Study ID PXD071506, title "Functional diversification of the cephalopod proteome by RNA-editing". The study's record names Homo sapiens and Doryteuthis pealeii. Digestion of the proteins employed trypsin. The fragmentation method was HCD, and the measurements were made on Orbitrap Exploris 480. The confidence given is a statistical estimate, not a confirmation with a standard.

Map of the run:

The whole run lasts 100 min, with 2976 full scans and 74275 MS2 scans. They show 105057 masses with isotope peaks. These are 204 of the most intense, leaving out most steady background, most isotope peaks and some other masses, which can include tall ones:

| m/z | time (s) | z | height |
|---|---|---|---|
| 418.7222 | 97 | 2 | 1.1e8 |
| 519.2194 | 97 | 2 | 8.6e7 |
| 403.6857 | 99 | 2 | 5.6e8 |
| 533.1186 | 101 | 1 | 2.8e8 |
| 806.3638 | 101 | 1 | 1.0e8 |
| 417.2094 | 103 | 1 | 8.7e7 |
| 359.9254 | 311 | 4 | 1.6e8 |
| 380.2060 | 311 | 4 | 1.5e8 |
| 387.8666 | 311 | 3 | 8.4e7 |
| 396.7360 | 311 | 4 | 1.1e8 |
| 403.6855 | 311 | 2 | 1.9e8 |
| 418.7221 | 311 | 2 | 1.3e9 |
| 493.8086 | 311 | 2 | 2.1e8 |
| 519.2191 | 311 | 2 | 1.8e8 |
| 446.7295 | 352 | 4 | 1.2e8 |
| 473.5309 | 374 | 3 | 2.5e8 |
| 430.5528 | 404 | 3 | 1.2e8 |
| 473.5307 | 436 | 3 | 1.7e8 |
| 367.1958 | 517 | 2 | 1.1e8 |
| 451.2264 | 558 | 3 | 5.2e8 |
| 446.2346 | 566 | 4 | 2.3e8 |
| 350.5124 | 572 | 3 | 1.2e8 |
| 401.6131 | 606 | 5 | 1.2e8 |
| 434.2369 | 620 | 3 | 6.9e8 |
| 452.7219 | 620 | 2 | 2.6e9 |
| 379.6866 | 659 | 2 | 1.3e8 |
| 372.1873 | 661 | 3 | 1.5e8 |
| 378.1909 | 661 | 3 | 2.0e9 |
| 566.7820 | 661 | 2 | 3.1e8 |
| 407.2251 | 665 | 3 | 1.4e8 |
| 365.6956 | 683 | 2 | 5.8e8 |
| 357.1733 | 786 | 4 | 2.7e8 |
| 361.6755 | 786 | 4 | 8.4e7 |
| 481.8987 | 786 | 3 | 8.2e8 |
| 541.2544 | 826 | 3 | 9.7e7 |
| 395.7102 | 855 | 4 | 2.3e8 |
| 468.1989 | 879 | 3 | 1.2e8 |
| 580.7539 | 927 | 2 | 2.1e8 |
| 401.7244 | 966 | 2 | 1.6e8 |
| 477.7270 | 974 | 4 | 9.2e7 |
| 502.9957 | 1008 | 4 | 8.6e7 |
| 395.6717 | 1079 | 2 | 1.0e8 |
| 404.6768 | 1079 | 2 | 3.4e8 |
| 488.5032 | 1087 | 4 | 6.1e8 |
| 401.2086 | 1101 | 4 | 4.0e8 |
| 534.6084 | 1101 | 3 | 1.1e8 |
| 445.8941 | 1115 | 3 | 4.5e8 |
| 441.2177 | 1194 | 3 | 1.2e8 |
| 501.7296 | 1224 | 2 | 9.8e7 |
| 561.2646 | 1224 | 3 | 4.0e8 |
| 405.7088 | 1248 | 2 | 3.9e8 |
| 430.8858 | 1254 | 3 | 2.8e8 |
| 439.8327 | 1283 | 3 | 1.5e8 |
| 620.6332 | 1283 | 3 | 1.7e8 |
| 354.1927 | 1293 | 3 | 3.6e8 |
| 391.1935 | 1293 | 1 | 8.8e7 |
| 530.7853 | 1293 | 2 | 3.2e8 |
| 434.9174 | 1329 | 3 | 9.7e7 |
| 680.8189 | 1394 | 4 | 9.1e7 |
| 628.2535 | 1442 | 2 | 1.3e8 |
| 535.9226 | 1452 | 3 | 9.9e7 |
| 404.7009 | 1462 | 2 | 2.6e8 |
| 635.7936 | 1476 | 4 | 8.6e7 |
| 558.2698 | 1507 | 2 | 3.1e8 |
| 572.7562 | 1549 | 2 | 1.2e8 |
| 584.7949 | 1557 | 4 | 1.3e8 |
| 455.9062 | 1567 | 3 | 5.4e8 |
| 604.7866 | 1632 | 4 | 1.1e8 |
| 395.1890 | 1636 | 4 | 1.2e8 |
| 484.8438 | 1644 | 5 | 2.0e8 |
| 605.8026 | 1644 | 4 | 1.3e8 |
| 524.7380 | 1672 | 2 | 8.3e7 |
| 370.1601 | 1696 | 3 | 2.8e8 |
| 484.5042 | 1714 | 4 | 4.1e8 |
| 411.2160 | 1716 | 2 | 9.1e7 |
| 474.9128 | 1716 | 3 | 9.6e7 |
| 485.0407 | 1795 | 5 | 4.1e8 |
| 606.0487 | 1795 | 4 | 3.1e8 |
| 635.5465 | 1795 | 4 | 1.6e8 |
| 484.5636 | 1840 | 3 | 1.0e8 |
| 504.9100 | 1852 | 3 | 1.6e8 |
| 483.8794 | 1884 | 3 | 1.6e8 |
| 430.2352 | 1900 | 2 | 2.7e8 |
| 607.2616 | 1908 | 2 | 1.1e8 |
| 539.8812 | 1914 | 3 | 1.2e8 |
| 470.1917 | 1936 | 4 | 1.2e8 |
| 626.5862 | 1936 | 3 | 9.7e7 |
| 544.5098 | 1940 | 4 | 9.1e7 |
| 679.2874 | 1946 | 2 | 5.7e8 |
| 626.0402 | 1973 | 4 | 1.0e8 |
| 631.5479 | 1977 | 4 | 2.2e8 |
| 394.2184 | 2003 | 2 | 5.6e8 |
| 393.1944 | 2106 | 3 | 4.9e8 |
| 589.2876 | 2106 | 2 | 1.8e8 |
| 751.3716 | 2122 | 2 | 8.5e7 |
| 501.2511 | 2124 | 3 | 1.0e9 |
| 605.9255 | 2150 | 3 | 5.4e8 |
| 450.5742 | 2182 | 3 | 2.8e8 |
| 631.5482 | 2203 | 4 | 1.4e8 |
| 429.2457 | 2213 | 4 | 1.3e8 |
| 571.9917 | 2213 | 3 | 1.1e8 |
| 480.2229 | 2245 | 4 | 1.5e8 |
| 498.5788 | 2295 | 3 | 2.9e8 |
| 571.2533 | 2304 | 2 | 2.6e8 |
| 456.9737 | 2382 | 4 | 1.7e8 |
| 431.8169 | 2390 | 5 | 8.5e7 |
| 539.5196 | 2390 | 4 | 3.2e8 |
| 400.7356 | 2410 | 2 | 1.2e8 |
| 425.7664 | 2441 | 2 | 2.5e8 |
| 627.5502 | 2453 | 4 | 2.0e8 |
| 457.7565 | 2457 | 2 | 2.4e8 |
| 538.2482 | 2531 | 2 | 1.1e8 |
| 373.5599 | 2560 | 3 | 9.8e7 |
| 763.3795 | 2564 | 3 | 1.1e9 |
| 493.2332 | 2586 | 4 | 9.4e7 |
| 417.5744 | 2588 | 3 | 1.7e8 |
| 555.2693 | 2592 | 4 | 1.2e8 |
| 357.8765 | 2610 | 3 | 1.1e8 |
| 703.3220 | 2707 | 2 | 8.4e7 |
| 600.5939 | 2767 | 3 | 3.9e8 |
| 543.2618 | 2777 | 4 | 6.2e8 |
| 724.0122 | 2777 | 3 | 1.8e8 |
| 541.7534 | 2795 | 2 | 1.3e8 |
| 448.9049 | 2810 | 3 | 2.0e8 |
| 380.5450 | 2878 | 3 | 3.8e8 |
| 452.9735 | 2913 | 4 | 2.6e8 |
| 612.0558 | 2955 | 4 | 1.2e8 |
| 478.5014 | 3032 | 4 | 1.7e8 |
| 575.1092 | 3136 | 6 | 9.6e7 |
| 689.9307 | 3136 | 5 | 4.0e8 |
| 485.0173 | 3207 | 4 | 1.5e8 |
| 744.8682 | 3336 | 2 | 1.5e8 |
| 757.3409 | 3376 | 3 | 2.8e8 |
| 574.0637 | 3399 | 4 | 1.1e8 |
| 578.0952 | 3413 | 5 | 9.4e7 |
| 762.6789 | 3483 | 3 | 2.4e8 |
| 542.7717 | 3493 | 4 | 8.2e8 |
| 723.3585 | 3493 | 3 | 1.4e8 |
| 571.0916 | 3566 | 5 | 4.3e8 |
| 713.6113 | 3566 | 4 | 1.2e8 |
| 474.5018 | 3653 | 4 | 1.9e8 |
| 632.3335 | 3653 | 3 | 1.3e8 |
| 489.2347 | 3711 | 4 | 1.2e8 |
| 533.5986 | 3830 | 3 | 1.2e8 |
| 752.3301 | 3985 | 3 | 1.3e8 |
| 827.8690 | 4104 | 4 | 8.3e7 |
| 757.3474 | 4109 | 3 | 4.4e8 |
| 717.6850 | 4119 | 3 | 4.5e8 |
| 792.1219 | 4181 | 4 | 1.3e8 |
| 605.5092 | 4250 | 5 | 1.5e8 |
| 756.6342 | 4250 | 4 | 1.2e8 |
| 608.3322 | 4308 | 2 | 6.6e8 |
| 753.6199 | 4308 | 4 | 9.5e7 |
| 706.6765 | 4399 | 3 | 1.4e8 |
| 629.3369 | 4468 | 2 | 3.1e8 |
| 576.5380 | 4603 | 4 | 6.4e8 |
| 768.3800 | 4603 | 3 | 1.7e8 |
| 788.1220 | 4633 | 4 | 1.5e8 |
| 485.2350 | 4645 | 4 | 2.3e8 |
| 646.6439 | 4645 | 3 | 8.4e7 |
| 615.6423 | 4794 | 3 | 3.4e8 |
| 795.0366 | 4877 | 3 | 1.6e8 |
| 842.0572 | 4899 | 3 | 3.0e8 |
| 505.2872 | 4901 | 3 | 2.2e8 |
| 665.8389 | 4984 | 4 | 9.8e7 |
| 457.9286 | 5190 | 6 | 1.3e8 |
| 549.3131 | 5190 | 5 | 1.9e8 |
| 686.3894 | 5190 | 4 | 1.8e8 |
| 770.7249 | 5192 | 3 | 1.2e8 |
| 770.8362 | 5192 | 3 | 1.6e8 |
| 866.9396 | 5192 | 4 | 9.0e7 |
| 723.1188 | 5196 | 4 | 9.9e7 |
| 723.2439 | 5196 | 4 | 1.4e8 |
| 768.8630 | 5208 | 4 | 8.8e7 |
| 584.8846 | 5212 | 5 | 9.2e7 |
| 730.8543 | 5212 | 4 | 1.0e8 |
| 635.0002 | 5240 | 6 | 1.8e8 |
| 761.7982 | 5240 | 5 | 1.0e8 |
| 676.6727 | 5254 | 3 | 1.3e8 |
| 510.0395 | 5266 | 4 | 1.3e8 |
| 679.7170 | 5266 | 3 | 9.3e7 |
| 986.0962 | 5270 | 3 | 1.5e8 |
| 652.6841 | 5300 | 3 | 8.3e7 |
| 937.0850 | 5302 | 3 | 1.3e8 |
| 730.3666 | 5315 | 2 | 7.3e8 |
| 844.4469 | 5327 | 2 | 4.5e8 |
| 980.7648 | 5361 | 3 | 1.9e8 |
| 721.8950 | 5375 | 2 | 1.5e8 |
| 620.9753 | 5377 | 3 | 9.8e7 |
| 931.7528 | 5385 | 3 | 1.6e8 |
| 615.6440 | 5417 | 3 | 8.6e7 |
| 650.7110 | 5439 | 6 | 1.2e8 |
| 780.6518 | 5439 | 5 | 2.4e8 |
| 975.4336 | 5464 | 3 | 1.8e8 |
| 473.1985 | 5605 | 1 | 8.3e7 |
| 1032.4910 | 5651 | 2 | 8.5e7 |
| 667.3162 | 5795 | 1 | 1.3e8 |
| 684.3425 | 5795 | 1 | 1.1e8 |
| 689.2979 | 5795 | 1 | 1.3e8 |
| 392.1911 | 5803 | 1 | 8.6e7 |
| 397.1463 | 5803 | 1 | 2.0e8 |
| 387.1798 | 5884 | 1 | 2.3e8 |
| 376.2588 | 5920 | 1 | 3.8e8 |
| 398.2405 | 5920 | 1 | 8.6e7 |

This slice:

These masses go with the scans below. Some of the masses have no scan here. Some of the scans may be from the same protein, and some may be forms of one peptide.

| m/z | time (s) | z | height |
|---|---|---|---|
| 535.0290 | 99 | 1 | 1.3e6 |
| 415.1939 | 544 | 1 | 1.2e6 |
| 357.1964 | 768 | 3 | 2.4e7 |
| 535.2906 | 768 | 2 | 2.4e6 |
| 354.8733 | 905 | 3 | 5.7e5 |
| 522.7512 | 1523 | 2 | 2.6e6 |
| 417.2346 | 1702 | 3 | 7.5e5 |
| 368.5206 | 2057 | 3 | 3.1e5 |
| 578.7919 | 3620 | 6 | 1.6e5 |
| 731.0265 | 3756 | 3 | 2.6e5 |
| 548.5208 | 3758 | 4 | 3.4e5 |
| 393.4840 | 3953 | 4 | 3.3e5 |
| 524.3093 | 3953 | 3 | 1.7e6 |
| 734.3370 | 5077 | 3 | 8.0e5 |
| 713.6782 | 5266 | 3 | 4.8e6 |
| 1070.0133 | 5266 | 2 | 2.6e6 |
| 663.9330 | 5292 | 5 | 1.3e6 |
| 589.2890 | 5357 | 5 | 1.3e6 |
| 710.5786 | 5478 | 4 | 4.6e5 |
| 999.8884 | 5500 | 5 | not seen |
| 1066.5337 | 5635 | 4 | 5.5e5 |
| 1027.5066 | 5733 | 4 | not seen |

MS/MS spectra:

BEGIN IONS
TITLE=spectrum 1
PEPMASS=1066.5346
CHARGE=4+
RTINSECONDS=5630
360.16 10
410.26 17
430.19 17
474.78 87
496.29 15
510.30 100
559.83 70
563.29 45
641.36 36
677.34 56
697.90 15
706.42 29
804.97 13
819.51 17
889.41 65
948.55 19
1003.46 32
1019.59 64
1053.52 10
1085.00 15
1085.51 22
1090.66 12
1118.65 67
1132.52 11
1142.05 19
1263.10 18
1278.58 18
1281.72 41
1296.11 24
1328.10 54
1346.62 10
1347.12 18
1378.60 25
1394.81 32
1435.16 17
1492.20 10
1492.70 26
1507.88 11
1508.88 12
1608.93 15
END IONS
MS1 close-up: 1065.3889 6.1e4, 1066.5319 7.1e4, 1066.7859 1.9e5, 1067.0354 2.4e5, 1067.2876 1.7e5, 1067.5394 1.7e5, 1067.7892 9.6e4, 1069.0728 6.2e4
Ions assigned: {"y4": 563.29, "y5": 677.34, "y7": 889.41, "y8": 1003.46, "y10": 1278.58, "y22++": 1328.10, "y23++": 1378.60, "y24++": 1435.16, "b4": 496.29, "b6": 706.42, "b7": 819.51, "b7++": 410.26, "b8": 948.55, "b8++": 474.78, "b9": 1019.59, "b9++": 510.30, "b10": 1118.65, "b10++": 559.83, "b11": 1281.72, "b11++": 641.36, "b12": 1394.81, "b12++": 697.90, "b13": 1507.88, "b14": 1608.93, "b14++": 804.97, "y23-CH4SO++": 1346.62, "a10": 1090.66, "y23-CH4SO++ iso1": 1347.12, "b13 iso1": 1508.88}
Assignment: REPLPLLEAVYLITPTEESVKC[Carbamidomethyl]LM[Oxidation]ADFQNPDNPQYR
Match probability: 0.90
From: Sec1-like protein (O62547, Doryteuthis pealeii)

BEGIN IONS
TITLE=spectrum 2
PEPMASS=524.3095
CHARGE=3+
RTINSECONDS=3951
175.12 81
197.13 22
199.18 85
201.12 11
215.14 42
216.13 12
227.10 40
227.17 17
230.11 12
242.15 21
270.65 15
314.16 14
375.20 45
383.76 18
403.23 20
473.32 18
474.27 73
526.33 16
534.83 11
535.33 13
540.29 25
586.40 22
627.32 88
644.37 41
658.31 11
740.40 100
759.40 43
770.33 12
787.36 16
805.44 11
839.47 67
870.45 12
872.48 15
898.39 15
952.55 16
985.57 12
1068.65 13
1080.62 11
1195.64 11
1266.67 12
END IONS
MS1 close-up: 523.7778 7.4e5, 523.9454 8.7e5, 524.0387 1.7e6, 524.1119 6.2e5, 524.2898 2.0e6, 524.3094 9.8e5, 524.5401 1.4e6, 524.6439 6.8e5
Ions assigned: {"y1": 175.12, "y3": 375.20, "y4": 474.27, "y6": 644.37, "y7": 759.40, "y8": 872.48, "y9": 985.57, "a2": 215.14}
Assignment: ELSKKLIDGIVAER
Match probability: 0.99
From: 1-phosphatidylinositol 4,5-bisphosphate phosphodiesterase (Q9NBA8, Doryteuthis pealeii)

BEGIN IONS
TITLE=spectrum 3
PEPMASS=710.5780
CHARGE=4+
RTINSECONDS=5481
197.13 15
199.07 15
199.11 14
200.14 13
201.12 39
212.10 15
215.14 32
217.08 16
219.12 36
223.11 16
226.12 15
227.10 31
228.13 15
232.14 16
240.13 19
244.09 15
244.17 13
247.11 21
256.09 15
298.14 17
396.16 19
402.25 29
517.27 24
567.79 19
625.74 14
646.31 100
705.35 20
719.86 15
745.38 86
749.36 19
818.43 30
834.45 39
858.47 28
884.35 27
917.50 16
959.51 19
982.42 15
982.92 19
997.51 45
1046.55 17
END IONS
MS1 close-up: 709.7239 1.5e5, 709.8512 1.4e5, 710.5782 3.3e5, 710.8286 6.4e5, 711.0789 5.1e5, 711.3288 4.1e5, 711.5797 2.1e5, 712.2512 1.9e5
Ions assigned: {"y3": 402.25, "y4": 517.27, "y5": 646.31, "y6": 745.38, "y7": 858.47, "y8": 959.51, "b2": 247.11, "b10++": 625.74, "b15++": 884.35, "b17-H2O++": 982.42, "a2": 219.12, "int(IT-H2O)": 197.13, "int(SE-H2O)": 199.07, "int(IN-CO)": 200.14, "int(IT)": 215.14, "int(SE)": 217.08, "int(IN)": 228.13, "b17-H2O++ iso1": 982.92}
Assignment: M[Oxidation]VSAC[Carbamidomethyl]C[Carbamidomethyl]KMHEIMSEGITLVEDINR
Match probability: 0.80
Alternatives: MVSAC[Carbamidomethyl]C[Carbamidomethyl]KM[Oxidation]HEIMSEGITLVEDINR (0.10)
From: Sec1-like protein (O62547, Doryteuthis pealeii)

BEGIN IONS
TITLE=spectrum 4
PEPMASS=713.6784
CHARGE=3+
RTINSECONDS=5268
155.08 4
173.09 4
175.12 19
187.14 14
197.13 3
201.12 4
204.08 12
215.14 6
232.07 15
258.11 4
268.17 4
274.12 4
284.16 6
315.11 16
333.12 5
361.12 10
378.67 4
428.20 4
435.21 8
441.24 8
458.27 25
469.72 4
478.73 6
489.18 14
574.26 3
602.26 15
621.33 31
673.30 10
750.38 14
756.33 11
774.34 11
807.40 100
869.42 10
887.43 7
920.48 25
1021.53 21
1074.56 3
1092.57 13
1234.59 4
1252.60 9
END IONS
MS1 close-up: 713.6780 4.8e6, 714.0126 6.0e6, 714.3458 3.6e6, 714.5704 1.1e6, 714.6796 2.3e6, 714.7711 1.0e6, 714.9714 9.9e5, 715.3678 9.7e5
Ions assigned: {"y1": 175.12, "y4": 458.27, "y5": 621.33, "y6": 750.38, "y7": 807.40, "y8": 920.48, "y9": 1021.53, "y10": 1092.57, "y11": 1252.60, "b2": 232.07, "b3": 361.12, "b4": 489.18, "b5": 602.26, "b6": 673.30, "b7": 774.34, "b8": 887.43, "y4-NH3": 441.24, "y10-H2O": 1074.56, "y11-H2O": 1234.59, "b7-H2O": 756.33, "b8-H2O": 869.42, "a2": 204.08, "a3": 333.12, "a5": 574.26, "int(AT-H2O)": 155.08, "int(AT)": 173.09, "int(TL-CO)": 187.14, "int(TL-H2O)": 197.13, "int(TL)": 215.14, "int(EQ)": 258.11, "int(LC[Carbamidomethyl])": 274.12, "int(PSV)": 284.16}
Assignment: C[Carbamidomethyl]AEQIATLC[Carbamidomethyl]ATLGEYPSVR
Match probability: 0.99
From: Sec1-like protein (O62547, Doryteuthis pealeii)

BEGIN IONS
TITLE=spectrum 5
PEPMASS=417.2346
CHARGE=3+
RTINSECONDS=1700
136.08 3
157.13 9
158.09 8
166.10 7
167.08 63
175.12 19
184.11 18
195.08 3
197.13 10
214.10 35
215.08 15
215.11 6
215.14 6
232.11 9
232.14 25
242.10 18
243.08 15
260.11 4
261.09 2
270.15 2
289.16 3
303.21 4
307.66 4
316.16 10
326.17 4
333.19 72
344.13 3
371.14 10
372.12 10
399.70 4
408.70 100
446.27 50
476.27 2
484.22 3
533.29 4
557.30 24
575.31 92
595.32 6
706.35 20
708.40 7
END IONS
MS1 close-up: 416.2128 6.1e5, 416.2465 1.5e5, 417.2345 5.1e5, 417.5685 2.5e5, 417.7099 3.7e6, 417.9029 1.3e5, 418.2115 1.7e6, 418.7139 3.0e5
Ions assigned: {"y1": 175.12, "y2": 303.21, "y4": 595.32, "y5": 708.40, "y7++": 476.27, "y8++": 533.29, "y1-NH3": 158.09, "y4-H2O++": 289.16, "a2": 157.13, "imm. Y": 136.08}
Assignment: ALNDKLYEKR
Match probability: 0.90
From: Protein VAC14 homolog (VAC14, Q08AM6, Homo sapiens)

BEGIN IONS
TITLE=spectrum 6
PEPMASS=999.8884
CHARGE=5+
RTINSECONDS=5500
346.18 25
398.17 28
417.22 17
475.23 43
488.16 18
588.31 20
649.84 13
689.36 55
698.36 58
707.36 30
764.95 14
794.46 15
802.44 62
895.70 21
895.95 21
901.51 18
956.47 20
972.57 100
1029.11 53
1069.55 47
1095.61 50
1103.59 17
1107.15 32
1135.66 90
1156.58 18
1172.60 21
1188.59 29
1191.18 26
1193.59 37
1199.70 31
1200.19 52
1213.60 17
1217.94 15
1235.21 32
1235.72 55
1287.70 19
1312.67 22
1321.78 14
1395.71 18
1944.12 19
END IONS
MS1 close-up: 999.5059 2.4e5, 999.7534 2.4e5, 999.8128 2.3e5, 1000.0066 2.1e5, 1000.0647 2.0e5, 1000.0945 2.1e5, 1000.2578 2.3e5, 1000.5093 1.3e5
Ions assigned: -
Assignment: none found

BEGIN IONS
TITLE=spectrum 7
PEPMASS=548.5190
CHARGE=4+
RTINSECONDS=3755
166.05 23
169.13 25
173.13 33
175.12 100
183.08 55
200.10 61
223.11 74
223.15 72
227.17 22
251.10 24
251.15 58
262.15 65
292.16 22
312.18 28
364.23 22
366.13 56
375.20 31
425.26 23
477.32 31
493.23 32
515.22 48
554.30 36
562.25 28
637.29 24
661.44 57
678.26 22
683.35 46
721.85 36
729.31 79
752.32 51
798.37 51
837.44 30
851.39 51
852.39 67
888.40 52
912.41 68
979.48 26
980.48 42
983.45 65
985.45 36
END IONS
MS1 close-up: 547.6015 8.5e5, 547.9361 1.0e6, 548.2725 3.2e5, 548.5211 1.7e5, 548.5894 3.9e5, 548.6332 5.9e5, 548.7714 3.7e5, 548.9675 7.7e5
Ions assigned: {"y1": 175.12, "y6": 837.44, "y12++": 683.35, "b4": 515.22, "b6": 729.31}
Assignment: RNDEVDPVAASAEYELEKR
Match probability: 0.90
From: Neurabin-1 (PPP1R9A, Q9ULJ8, Homo sapiens)

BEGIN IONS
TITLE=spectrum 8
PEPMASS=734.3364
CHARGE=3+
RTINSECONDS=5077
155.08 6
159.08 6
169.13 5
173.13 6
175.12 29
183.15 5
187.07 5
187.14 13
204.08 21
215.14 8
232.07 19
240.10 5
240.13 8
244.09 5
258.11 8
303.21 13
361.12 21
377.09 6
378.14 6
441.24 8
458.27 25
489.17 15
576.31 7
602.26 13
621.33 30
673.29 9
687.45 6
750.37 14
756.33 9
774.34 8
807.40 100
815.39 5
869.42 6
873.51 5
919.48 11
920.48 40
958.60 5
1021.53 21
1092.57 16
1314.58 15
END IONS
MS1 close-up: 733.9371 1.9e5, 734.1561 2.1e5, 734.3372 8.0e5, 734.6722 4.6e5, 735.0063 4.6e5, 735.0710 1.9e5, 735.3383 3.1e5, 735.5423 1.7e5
Relative to scan 4, the neutral mass is about 61.97 Da heavier. Shared peaks include that scan's y1, y4, y5, y6, y7, y8, y9 and y10. Moved by the same mass: scan 4's y11 to 1314.58.
Ions assigned: {"y1": 175.12, "y4": 458.27, "y5": 621.33, "y6": 750.37, "y7": 807.40, "y8": 920.48, "y9": 1021.53, "y10": 1092.57, "y11": 1314.58, "b2": 232.07, "b3": 361.12, "b4": 489.17, "b5": 602.26, "b6": 673.29, "b7": 774.34, "y4-NH3": 441.24, "b7-H2O": 756.33, "b8-H2O": 869.42, "a2": 204.08, "int(GE-CO)": 159.08, "int(GE)": 187.07, "int(TL-CO)": 187.14, "int(TL)": 215.14, "int(EQ-H2O)": 240.10, "int(EQ)": 258.11}
Assignment: C[Carbamidomethyl]AEQIATLC[Cysteinyl]ATLGEYPSVR
Match probability: 0.90
From: Sec1-like protein (O62547, Doryteuthis pealeii)

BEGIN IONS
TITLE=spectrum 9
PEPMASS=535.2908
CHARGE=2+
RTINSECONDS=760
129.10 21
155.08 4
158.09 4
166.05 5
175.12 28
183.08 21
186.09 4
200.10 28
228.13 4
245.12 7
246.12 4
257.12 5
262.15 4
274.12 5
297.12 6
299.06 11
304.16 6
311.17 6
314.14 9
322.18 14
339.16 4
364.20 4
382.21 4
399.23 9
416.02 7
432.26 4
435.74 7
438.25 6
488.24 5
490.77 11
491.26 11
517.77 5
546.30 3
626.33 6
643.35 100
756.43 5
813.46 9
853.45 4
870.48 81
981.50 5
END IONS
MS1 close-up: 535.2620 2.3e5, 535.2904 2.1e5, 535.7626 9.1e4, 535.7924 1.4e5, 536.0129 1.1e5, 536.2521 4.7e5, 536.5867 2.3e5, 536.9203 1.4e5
Ions assigned: {"y1": 175.12, "y2": 304.16, "y3": 432.26, "y4": 546.30, "y5": 643.35, "y5++": 322.18, "y6": 756.43, "y7": 813.46, "y8": 870.48, "y8++": 435.74, "b2": 200.10, "b3": 257.12, "b4": 314.14, "y1-NH3": 158.09, "y5-NH3": 626.33, "y8-NH3": 853.45, "y9-NH3": 981.50, "y9-H2O++": 490.77, "y9-NH3++": 491.26, "b2-NH3": 183.08, "b4-NH3": 297.12, "int(QG)": 186.09, "int(GGI)": 228.13, "int(GIPN)": 382.21}
Assignment: AQGGIPNKER
Match probability: 0.99
From: Sec1-like protein (O62547, Doryteuthis pealeii)

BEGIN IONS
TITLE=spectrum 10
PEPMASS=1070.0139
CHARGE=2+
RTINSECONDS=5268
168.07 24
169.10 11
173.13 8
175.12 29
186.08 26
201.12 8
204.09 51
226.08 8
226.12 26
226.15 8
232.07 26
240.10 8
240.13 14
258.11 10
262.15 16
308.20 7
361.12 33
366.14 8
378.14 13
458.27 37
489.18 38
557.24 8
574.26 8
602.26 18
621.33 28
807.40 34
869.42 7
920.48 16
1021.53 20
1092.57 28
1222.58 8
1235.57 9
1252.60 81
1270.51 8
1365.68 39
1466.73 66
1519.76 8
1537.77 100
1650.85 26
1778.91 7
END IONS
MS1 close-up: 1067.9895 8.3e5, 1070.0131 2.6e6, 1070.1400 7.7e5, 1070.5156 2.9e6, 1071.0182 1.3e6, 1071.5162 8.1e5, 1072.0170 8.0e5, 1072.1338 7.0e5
Same neutral mass as scan 4, in a different charge state and at about the same time. Recurring here: scan 4's y1, y4, y5, y7, y8, y9, y10 and y11.
Ions assigned: {"y1": 175.12, "y4": 458.27, "y5": 621.33, "y7": 807.40, "y8": 920.48, "y9": 1021.53, "y10": 1092.57, "y11": 1252.60, "y12": 1365.68, "y13": 1466.73, "y14": 1537.77, "y15": 1650.85, "y16": 1778.91, "b2": 232.07, "b3": 361.12, "b4": 489.18, "b5": 602.26, "y11-NH3": 1235.57, "y14-H2O": 1519.76, "b8-H2O": 869.42, "a5": 574.26, "int(EQ-H2O)": 240.10, "int(EQ)": 258.11}
Assignment: C[Carbamidomethyl]AEQIATLC[Carbamidomethyl]ATLGEYPSVR
Match probability: 0.99
From: Sec1-like protein (O62547, Doryteuthis pealeii)

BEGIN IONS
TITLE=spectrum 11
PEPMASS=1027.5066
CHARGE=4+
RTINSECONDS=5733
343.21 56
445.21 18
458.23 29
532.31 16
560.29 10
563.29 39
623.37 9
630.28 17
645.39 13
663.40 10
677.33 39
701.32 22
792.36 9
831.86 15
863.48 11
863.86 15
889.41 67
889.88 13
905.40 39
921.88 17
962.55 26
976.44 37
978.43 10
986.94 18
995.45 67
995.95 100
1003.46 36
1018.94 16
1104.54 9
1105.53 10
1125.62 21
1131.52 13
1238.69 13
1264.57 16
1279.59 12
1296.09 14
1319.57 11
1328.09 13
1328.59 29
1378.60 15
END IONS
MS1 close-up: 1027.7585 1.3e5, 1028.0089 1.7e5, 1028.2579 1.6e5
Against scan 1, the neutral mass is about 156.11 Da lighter. The peaks in common include scan 1's y4, y5, y7, y8, y22++ and y23++. Shifted by that mass: that scan's b7 to 663.40 (b6 here), b9 to 863.48 (b8 here), b10 to 962.55 (b9 here), b11 to 1125.62 (b10 here), b12 to 1238.69 (b11 here).
Ions assigned: {"y4": 563.29, "y5": 677.33, "y6": 792.36, "y7": 889.41, "y7++": 445.21, "y8": 1003.46, "y9": 1131.52, "y22++": 1328.09, "y23++": 1378.60, "b6": 663.40, "b8": 863.48, "b9": 962.55, "b10": 1125.62, "b11": 1238.69, "y22-CH4SO++": 1296.09, "y22-NH3++": 1319.57, "b5-H2O": 532.31, "b6-H2O": 645.39, "int(PLLEAV)": 623.37, "y22++ iso1": 1328.59}
Assignment: EPLPLLEAVYLITPTEESVKC[Carbamidomethyl]LM[Oxidation]ADFQNPDNPQYR
Match probability: 0.90
From: Sec1-like protein (O62547, Doryteuthis pealeii)

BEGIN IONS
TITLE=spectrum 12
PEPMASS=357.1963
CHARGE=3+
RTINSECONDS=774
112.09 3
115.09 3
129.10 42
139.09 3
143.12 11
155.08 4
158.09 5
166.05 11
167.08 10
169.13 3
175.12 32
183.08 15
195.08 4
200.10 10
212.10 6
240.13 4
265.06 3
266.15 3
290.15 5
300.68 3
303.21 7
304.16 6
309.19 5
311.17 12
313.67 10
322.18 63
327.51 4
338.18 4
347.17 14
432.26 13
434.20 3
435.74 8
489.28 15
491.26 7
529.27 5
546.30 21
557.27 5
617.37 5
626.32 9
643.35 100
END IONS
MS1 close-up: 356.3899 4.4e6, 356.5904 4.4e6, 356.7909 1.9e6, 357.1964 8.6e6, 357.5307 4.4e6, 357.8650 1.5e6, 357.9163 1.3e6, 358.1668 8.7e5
Same neutral mass as scan 9, at another charge and at about the same time. Shared peaks include that scan's b2, y1, y2, y3, y4, y5, y5++ and y8++.
Ions assigned: {"y1": 175.12, "y2": 304.16, "y3": 432.26, "y4": 546.30, "y5": 643.35, "y5++": 322.18, "y8++": 435.74, "b2": 200.10, "y1-NH3": 158.09, "y4-NH3": 529.27, "y5-NH3": 626.32, "y5-NH3++": 313.67, "y9-NH3++": 491.26, "b2-NH3": 183.08, "int(PN)": 212.10, "imm. R-NH3": 112.09}
Assignment: AQGGIPNKER
Match probability: 0.99
From: Sec1-like protein (O62547, Doryteuthis pealeii)

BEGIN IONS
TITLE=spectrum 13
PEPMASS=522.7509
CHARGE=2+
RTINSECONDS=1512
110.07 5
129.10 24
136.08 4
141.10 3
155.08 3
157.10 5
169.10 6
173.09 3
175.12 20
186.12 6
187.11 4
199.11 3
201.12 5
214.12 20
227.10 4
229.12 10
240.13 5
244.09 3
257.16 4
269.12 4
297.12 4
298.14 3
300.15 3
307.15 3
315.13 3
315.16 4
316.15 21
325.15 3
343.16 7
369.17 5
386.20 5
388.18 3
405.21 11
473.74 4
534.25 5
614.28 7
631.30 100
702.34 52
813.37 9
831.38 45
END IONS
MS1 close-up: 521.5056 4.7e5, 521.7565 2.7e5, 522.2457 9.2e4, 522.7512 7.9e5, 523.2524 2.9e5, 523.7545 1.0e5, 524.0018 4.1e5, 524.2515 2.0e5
Ions assigned: {"y1": 175.12, "y3": 405.21, "y4": 534.25, "y5": 631.30, "y5++": 316.15, "b2": 244.09, "b3": 315.13, "y3-NH3": 388.18, "y5-NH3": 614.28, "y5-H2O++": 307.15, "b3-H2O": 297.12, "int(PE-CO)": 199.11, "int(PE)": 227.10, "int(EAV)": 300.15}
Assignment: NEAVPETER
Match probability: 0.99
From: Neurabin-1 (PPP1R9A, Q9ULJ8, Homo sapiens)

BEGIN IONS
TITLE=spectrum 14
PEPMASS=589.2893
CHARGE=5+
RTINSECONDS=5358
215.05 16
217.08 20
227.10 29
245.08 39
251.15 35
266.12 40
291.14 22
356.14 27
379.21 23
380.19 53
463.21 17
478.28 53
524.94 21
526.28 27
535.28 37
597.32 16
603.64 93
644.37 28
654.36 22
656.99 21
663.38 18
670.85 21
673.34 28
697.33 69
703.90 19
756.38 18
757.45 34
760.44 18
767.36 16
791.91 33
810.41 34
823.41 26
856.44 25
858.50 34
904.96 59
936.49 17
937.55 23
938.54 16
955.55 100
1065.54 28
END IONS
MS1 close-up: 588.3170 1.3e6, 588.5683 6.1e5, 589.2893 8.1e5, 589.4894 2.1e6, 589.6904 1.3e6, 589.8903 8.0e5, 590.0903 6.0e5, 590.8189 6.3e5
Ions assigned: {"y5": 535.28, "y6": 663.38, "y7": 823.41, "y8": 936.49, "y9": 1065.54, "y10++": 597.32, "y11++": 670.85, "y13++": 791.91, "y14++": 856.44, "y15++": 904.96, "y15+++": 603.64, "y16+++": 656.99, "b3": 266.12, "b4": 379.21, "b5": 526.28, "b6": 673.34, "b7-H2O": 756.38, "int(PE)": 227.10, "int(HI)": 251.15, "int(PEE)": 356.14}
Assignment: GAHIFFTEAC[Carbamidomethyl]PEELFKELC[Carbamidomethyl]KSTTAR
Match probability: 0.99
From: Sec1-like protein (O62547, Doryteuthis pealeii)

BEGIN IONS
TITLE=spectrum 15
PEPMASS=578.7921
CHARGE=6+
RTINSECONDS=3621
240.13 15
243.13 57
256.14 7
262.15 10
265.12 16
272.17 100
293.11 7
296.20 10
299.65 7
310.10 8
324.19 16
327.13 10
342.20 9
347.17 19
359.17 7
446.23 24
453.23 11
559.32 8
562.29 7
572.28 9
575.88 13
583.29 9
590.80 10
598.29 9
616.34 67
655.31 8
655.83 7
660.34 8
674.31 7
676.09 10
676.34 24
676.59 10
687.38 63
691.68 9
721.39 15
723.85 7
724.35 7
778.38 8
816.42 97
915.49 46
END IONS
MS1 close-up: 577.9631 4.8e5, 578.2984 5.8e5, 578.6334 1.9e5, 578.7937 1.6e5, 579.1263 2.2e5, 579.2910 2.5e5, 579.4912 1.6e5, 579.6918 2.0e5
Ions assigned: -
Assignment: unidentified

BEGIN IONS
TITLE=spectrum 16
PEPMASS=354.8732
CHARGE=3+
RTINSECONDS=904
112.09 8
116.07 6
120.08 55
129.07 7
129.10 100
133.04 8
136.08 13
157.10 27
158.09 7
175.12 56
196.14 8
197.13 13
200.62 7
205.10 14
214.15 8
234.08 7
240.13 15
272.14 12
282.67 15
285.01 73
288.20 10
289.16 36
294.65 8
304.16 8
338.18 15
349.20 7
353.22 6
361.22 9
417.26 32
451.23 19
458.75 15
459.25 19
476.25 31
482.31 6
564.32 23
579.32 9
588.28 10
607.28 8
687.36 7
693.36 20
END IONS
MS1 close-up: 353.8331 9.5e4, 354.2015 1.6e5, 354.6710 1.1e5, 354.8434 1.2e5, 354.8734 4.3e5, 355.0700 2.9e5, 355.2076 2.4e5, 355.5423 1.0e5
Ions assigned: {"y1": 175.12, "y2": 288.20, "y5": 693.36, "y1-NH3": 158.09, "y7-NH3++": 459.25, "b2-NH3": 240.13, "b2-H2O++": 120.08, "b3-NH3": 353.22, "precursor-NH3+++": 349.20, "imm. R-NH3": 112.09, "imm. Y": 136.08}
Assignment: KQLQNYLR
Match probability: 0.75
From: Sorting nexin-29 (SNX29, Q8TEQ0, Homo sapiens), if the peptide is right

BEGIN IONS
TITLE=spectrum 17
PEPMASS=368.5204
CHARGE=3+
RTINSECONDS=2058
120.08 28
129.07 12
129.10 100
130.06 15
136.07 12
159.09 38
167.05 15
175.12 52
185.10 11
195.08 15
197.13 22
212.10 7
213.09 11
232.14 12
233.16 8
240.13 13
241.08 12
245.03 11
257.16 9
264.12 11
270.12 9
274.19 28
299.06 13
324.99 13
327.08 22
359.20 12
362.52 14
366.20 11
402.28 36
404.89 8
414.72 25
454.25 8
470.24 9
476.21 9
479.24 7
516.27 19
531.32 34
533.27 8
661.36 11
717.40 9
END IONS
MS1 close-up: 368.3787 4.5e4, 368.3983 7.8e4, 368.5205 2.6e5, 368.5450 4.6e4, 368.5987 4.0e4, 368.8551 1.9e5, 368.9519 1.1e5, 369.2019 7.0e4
Ions assigned: {"y1": 175.12, "y2": 274.19, "y3": 402.28, "y4": 531.32, "y5": 717.40, "y5++": 359.20, "y2-NH3": 257.16, "y6-H2O++": 414.72, "y7-H2O++": 479.24, "b2-NH3": 241.08, "precursor-H2O+++": 362.52, "imm. W": 159.09}
Assignment: QEEWEKVR
Match probability: 0.95
From: PSME3-interacting protein (PSME3IP1, Q9GZU8, Homo sapiens)

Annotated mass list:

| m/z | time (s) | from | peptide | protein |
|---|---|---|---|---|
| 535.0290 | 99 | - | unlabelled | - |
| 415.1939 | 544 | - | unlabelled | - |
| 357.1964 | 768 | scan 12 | AQGGIPNKER | Sec1-like protein (O62547) |
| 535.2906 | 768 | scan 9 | AQGGIPNKER | Sec1-like protein (O62547) |
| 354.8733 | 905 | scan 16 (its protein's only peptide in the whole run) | KQLQNYLR (uncertain) | SNX29, if the peptide is right (rests on one peptide) |
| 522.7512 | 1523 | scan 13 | NEAVPETER | PPP1R9A |
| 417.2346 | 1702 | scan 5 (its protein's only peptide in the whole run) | ALNDKLYEKR | VAC14 (rests on one peptide) |
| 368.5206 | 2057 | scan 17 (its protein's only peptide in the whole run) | QEEWEKVR | PSME3IP1 (rests on one peptide) |
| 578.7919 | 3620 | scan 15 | unlabelled | - |
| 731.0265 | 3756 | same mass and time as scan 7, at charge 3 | RNDEVDPVAASAEYELEKR | PPP1R9A |
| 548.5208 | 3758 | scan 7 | RNDEVDPVAASAEYELEKR | PPP1R9A |
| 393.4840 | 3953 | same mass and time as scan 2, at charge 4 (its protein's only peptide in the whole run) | ELSKKLIDGIVAER | 1-phosphatidylinositol 4,5-bisphosphate phosphodiesterase (Q9NBA8) (rests on one peptide) |
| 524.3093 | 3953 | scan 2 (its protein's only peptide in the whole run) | ELSKKLIDGIVAER | 1-phosphatidylinositol 4,5-bisphosphate phosphodiesterase (Q9NBA8) (rests on one peptide) |
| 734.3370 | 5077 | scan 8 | C[Carbamidomethyl]AEQIATLC[Cysteinyl]ATLGEYPSVR | Sec1-like protein (O62547) |
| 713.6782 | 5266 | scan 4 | C[Carbamidomethyl]AEQIATLC[Carbamidomethyl]ATLGEYPSVR | Sec1-like protein (O62547) |
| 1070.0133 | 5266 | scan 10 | C[Carbamidomethyl]AEQIATLC[Carbamidomethyl]ATLGEYPSVR | Sec1-like protein (O62547) |
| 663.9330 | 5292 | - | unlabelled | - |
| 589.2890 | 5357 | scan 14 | GAHIFFTEAC[Carbamidomethyl]PEELFKELC[Carbamidomethyl]KSTTAR | Sec1-like protein (O62547) |
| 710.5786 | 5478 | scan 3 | M[Oxidation]VSAC[Carbamidomethyl]C[Carbamidomethyl]KMHEIMSEGITLVEDINR (site uncertain) | Sec1-like protein (O62547) |
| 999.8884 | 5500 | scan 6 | unlabelled | - |
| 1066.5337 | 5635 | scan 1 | REPLPLLEAVYLITPTEESVKC[Carbamidomethyl]LM[Oxidation]ADFQNPDNPQYR | Sec1-like protein (O62547) |
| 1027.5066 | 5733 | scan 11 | EPLPLLEAVYLITPTEESVKC[Carbamidomethyl]LM[Oxidation]ADFQNPDNPQYR | Sec1-like protein (O62547) |

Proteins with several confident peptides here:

- Scans 1, 3, 4, 8, 9, 10, 11, 12 and 14: 6 peptides of Sec1-like protein (O62547, Doryteuthis pealeii). These scans cover residues 37-60, 62-122 and 159-187 of its 591 residues.
- Scans 7 and 13: 2 peptides of Neurabin-1 (PPP1R9A, Q9ULJ8, Homo sapiens). These scans cover residues 478-496 and 869-877 of its 1098 residues.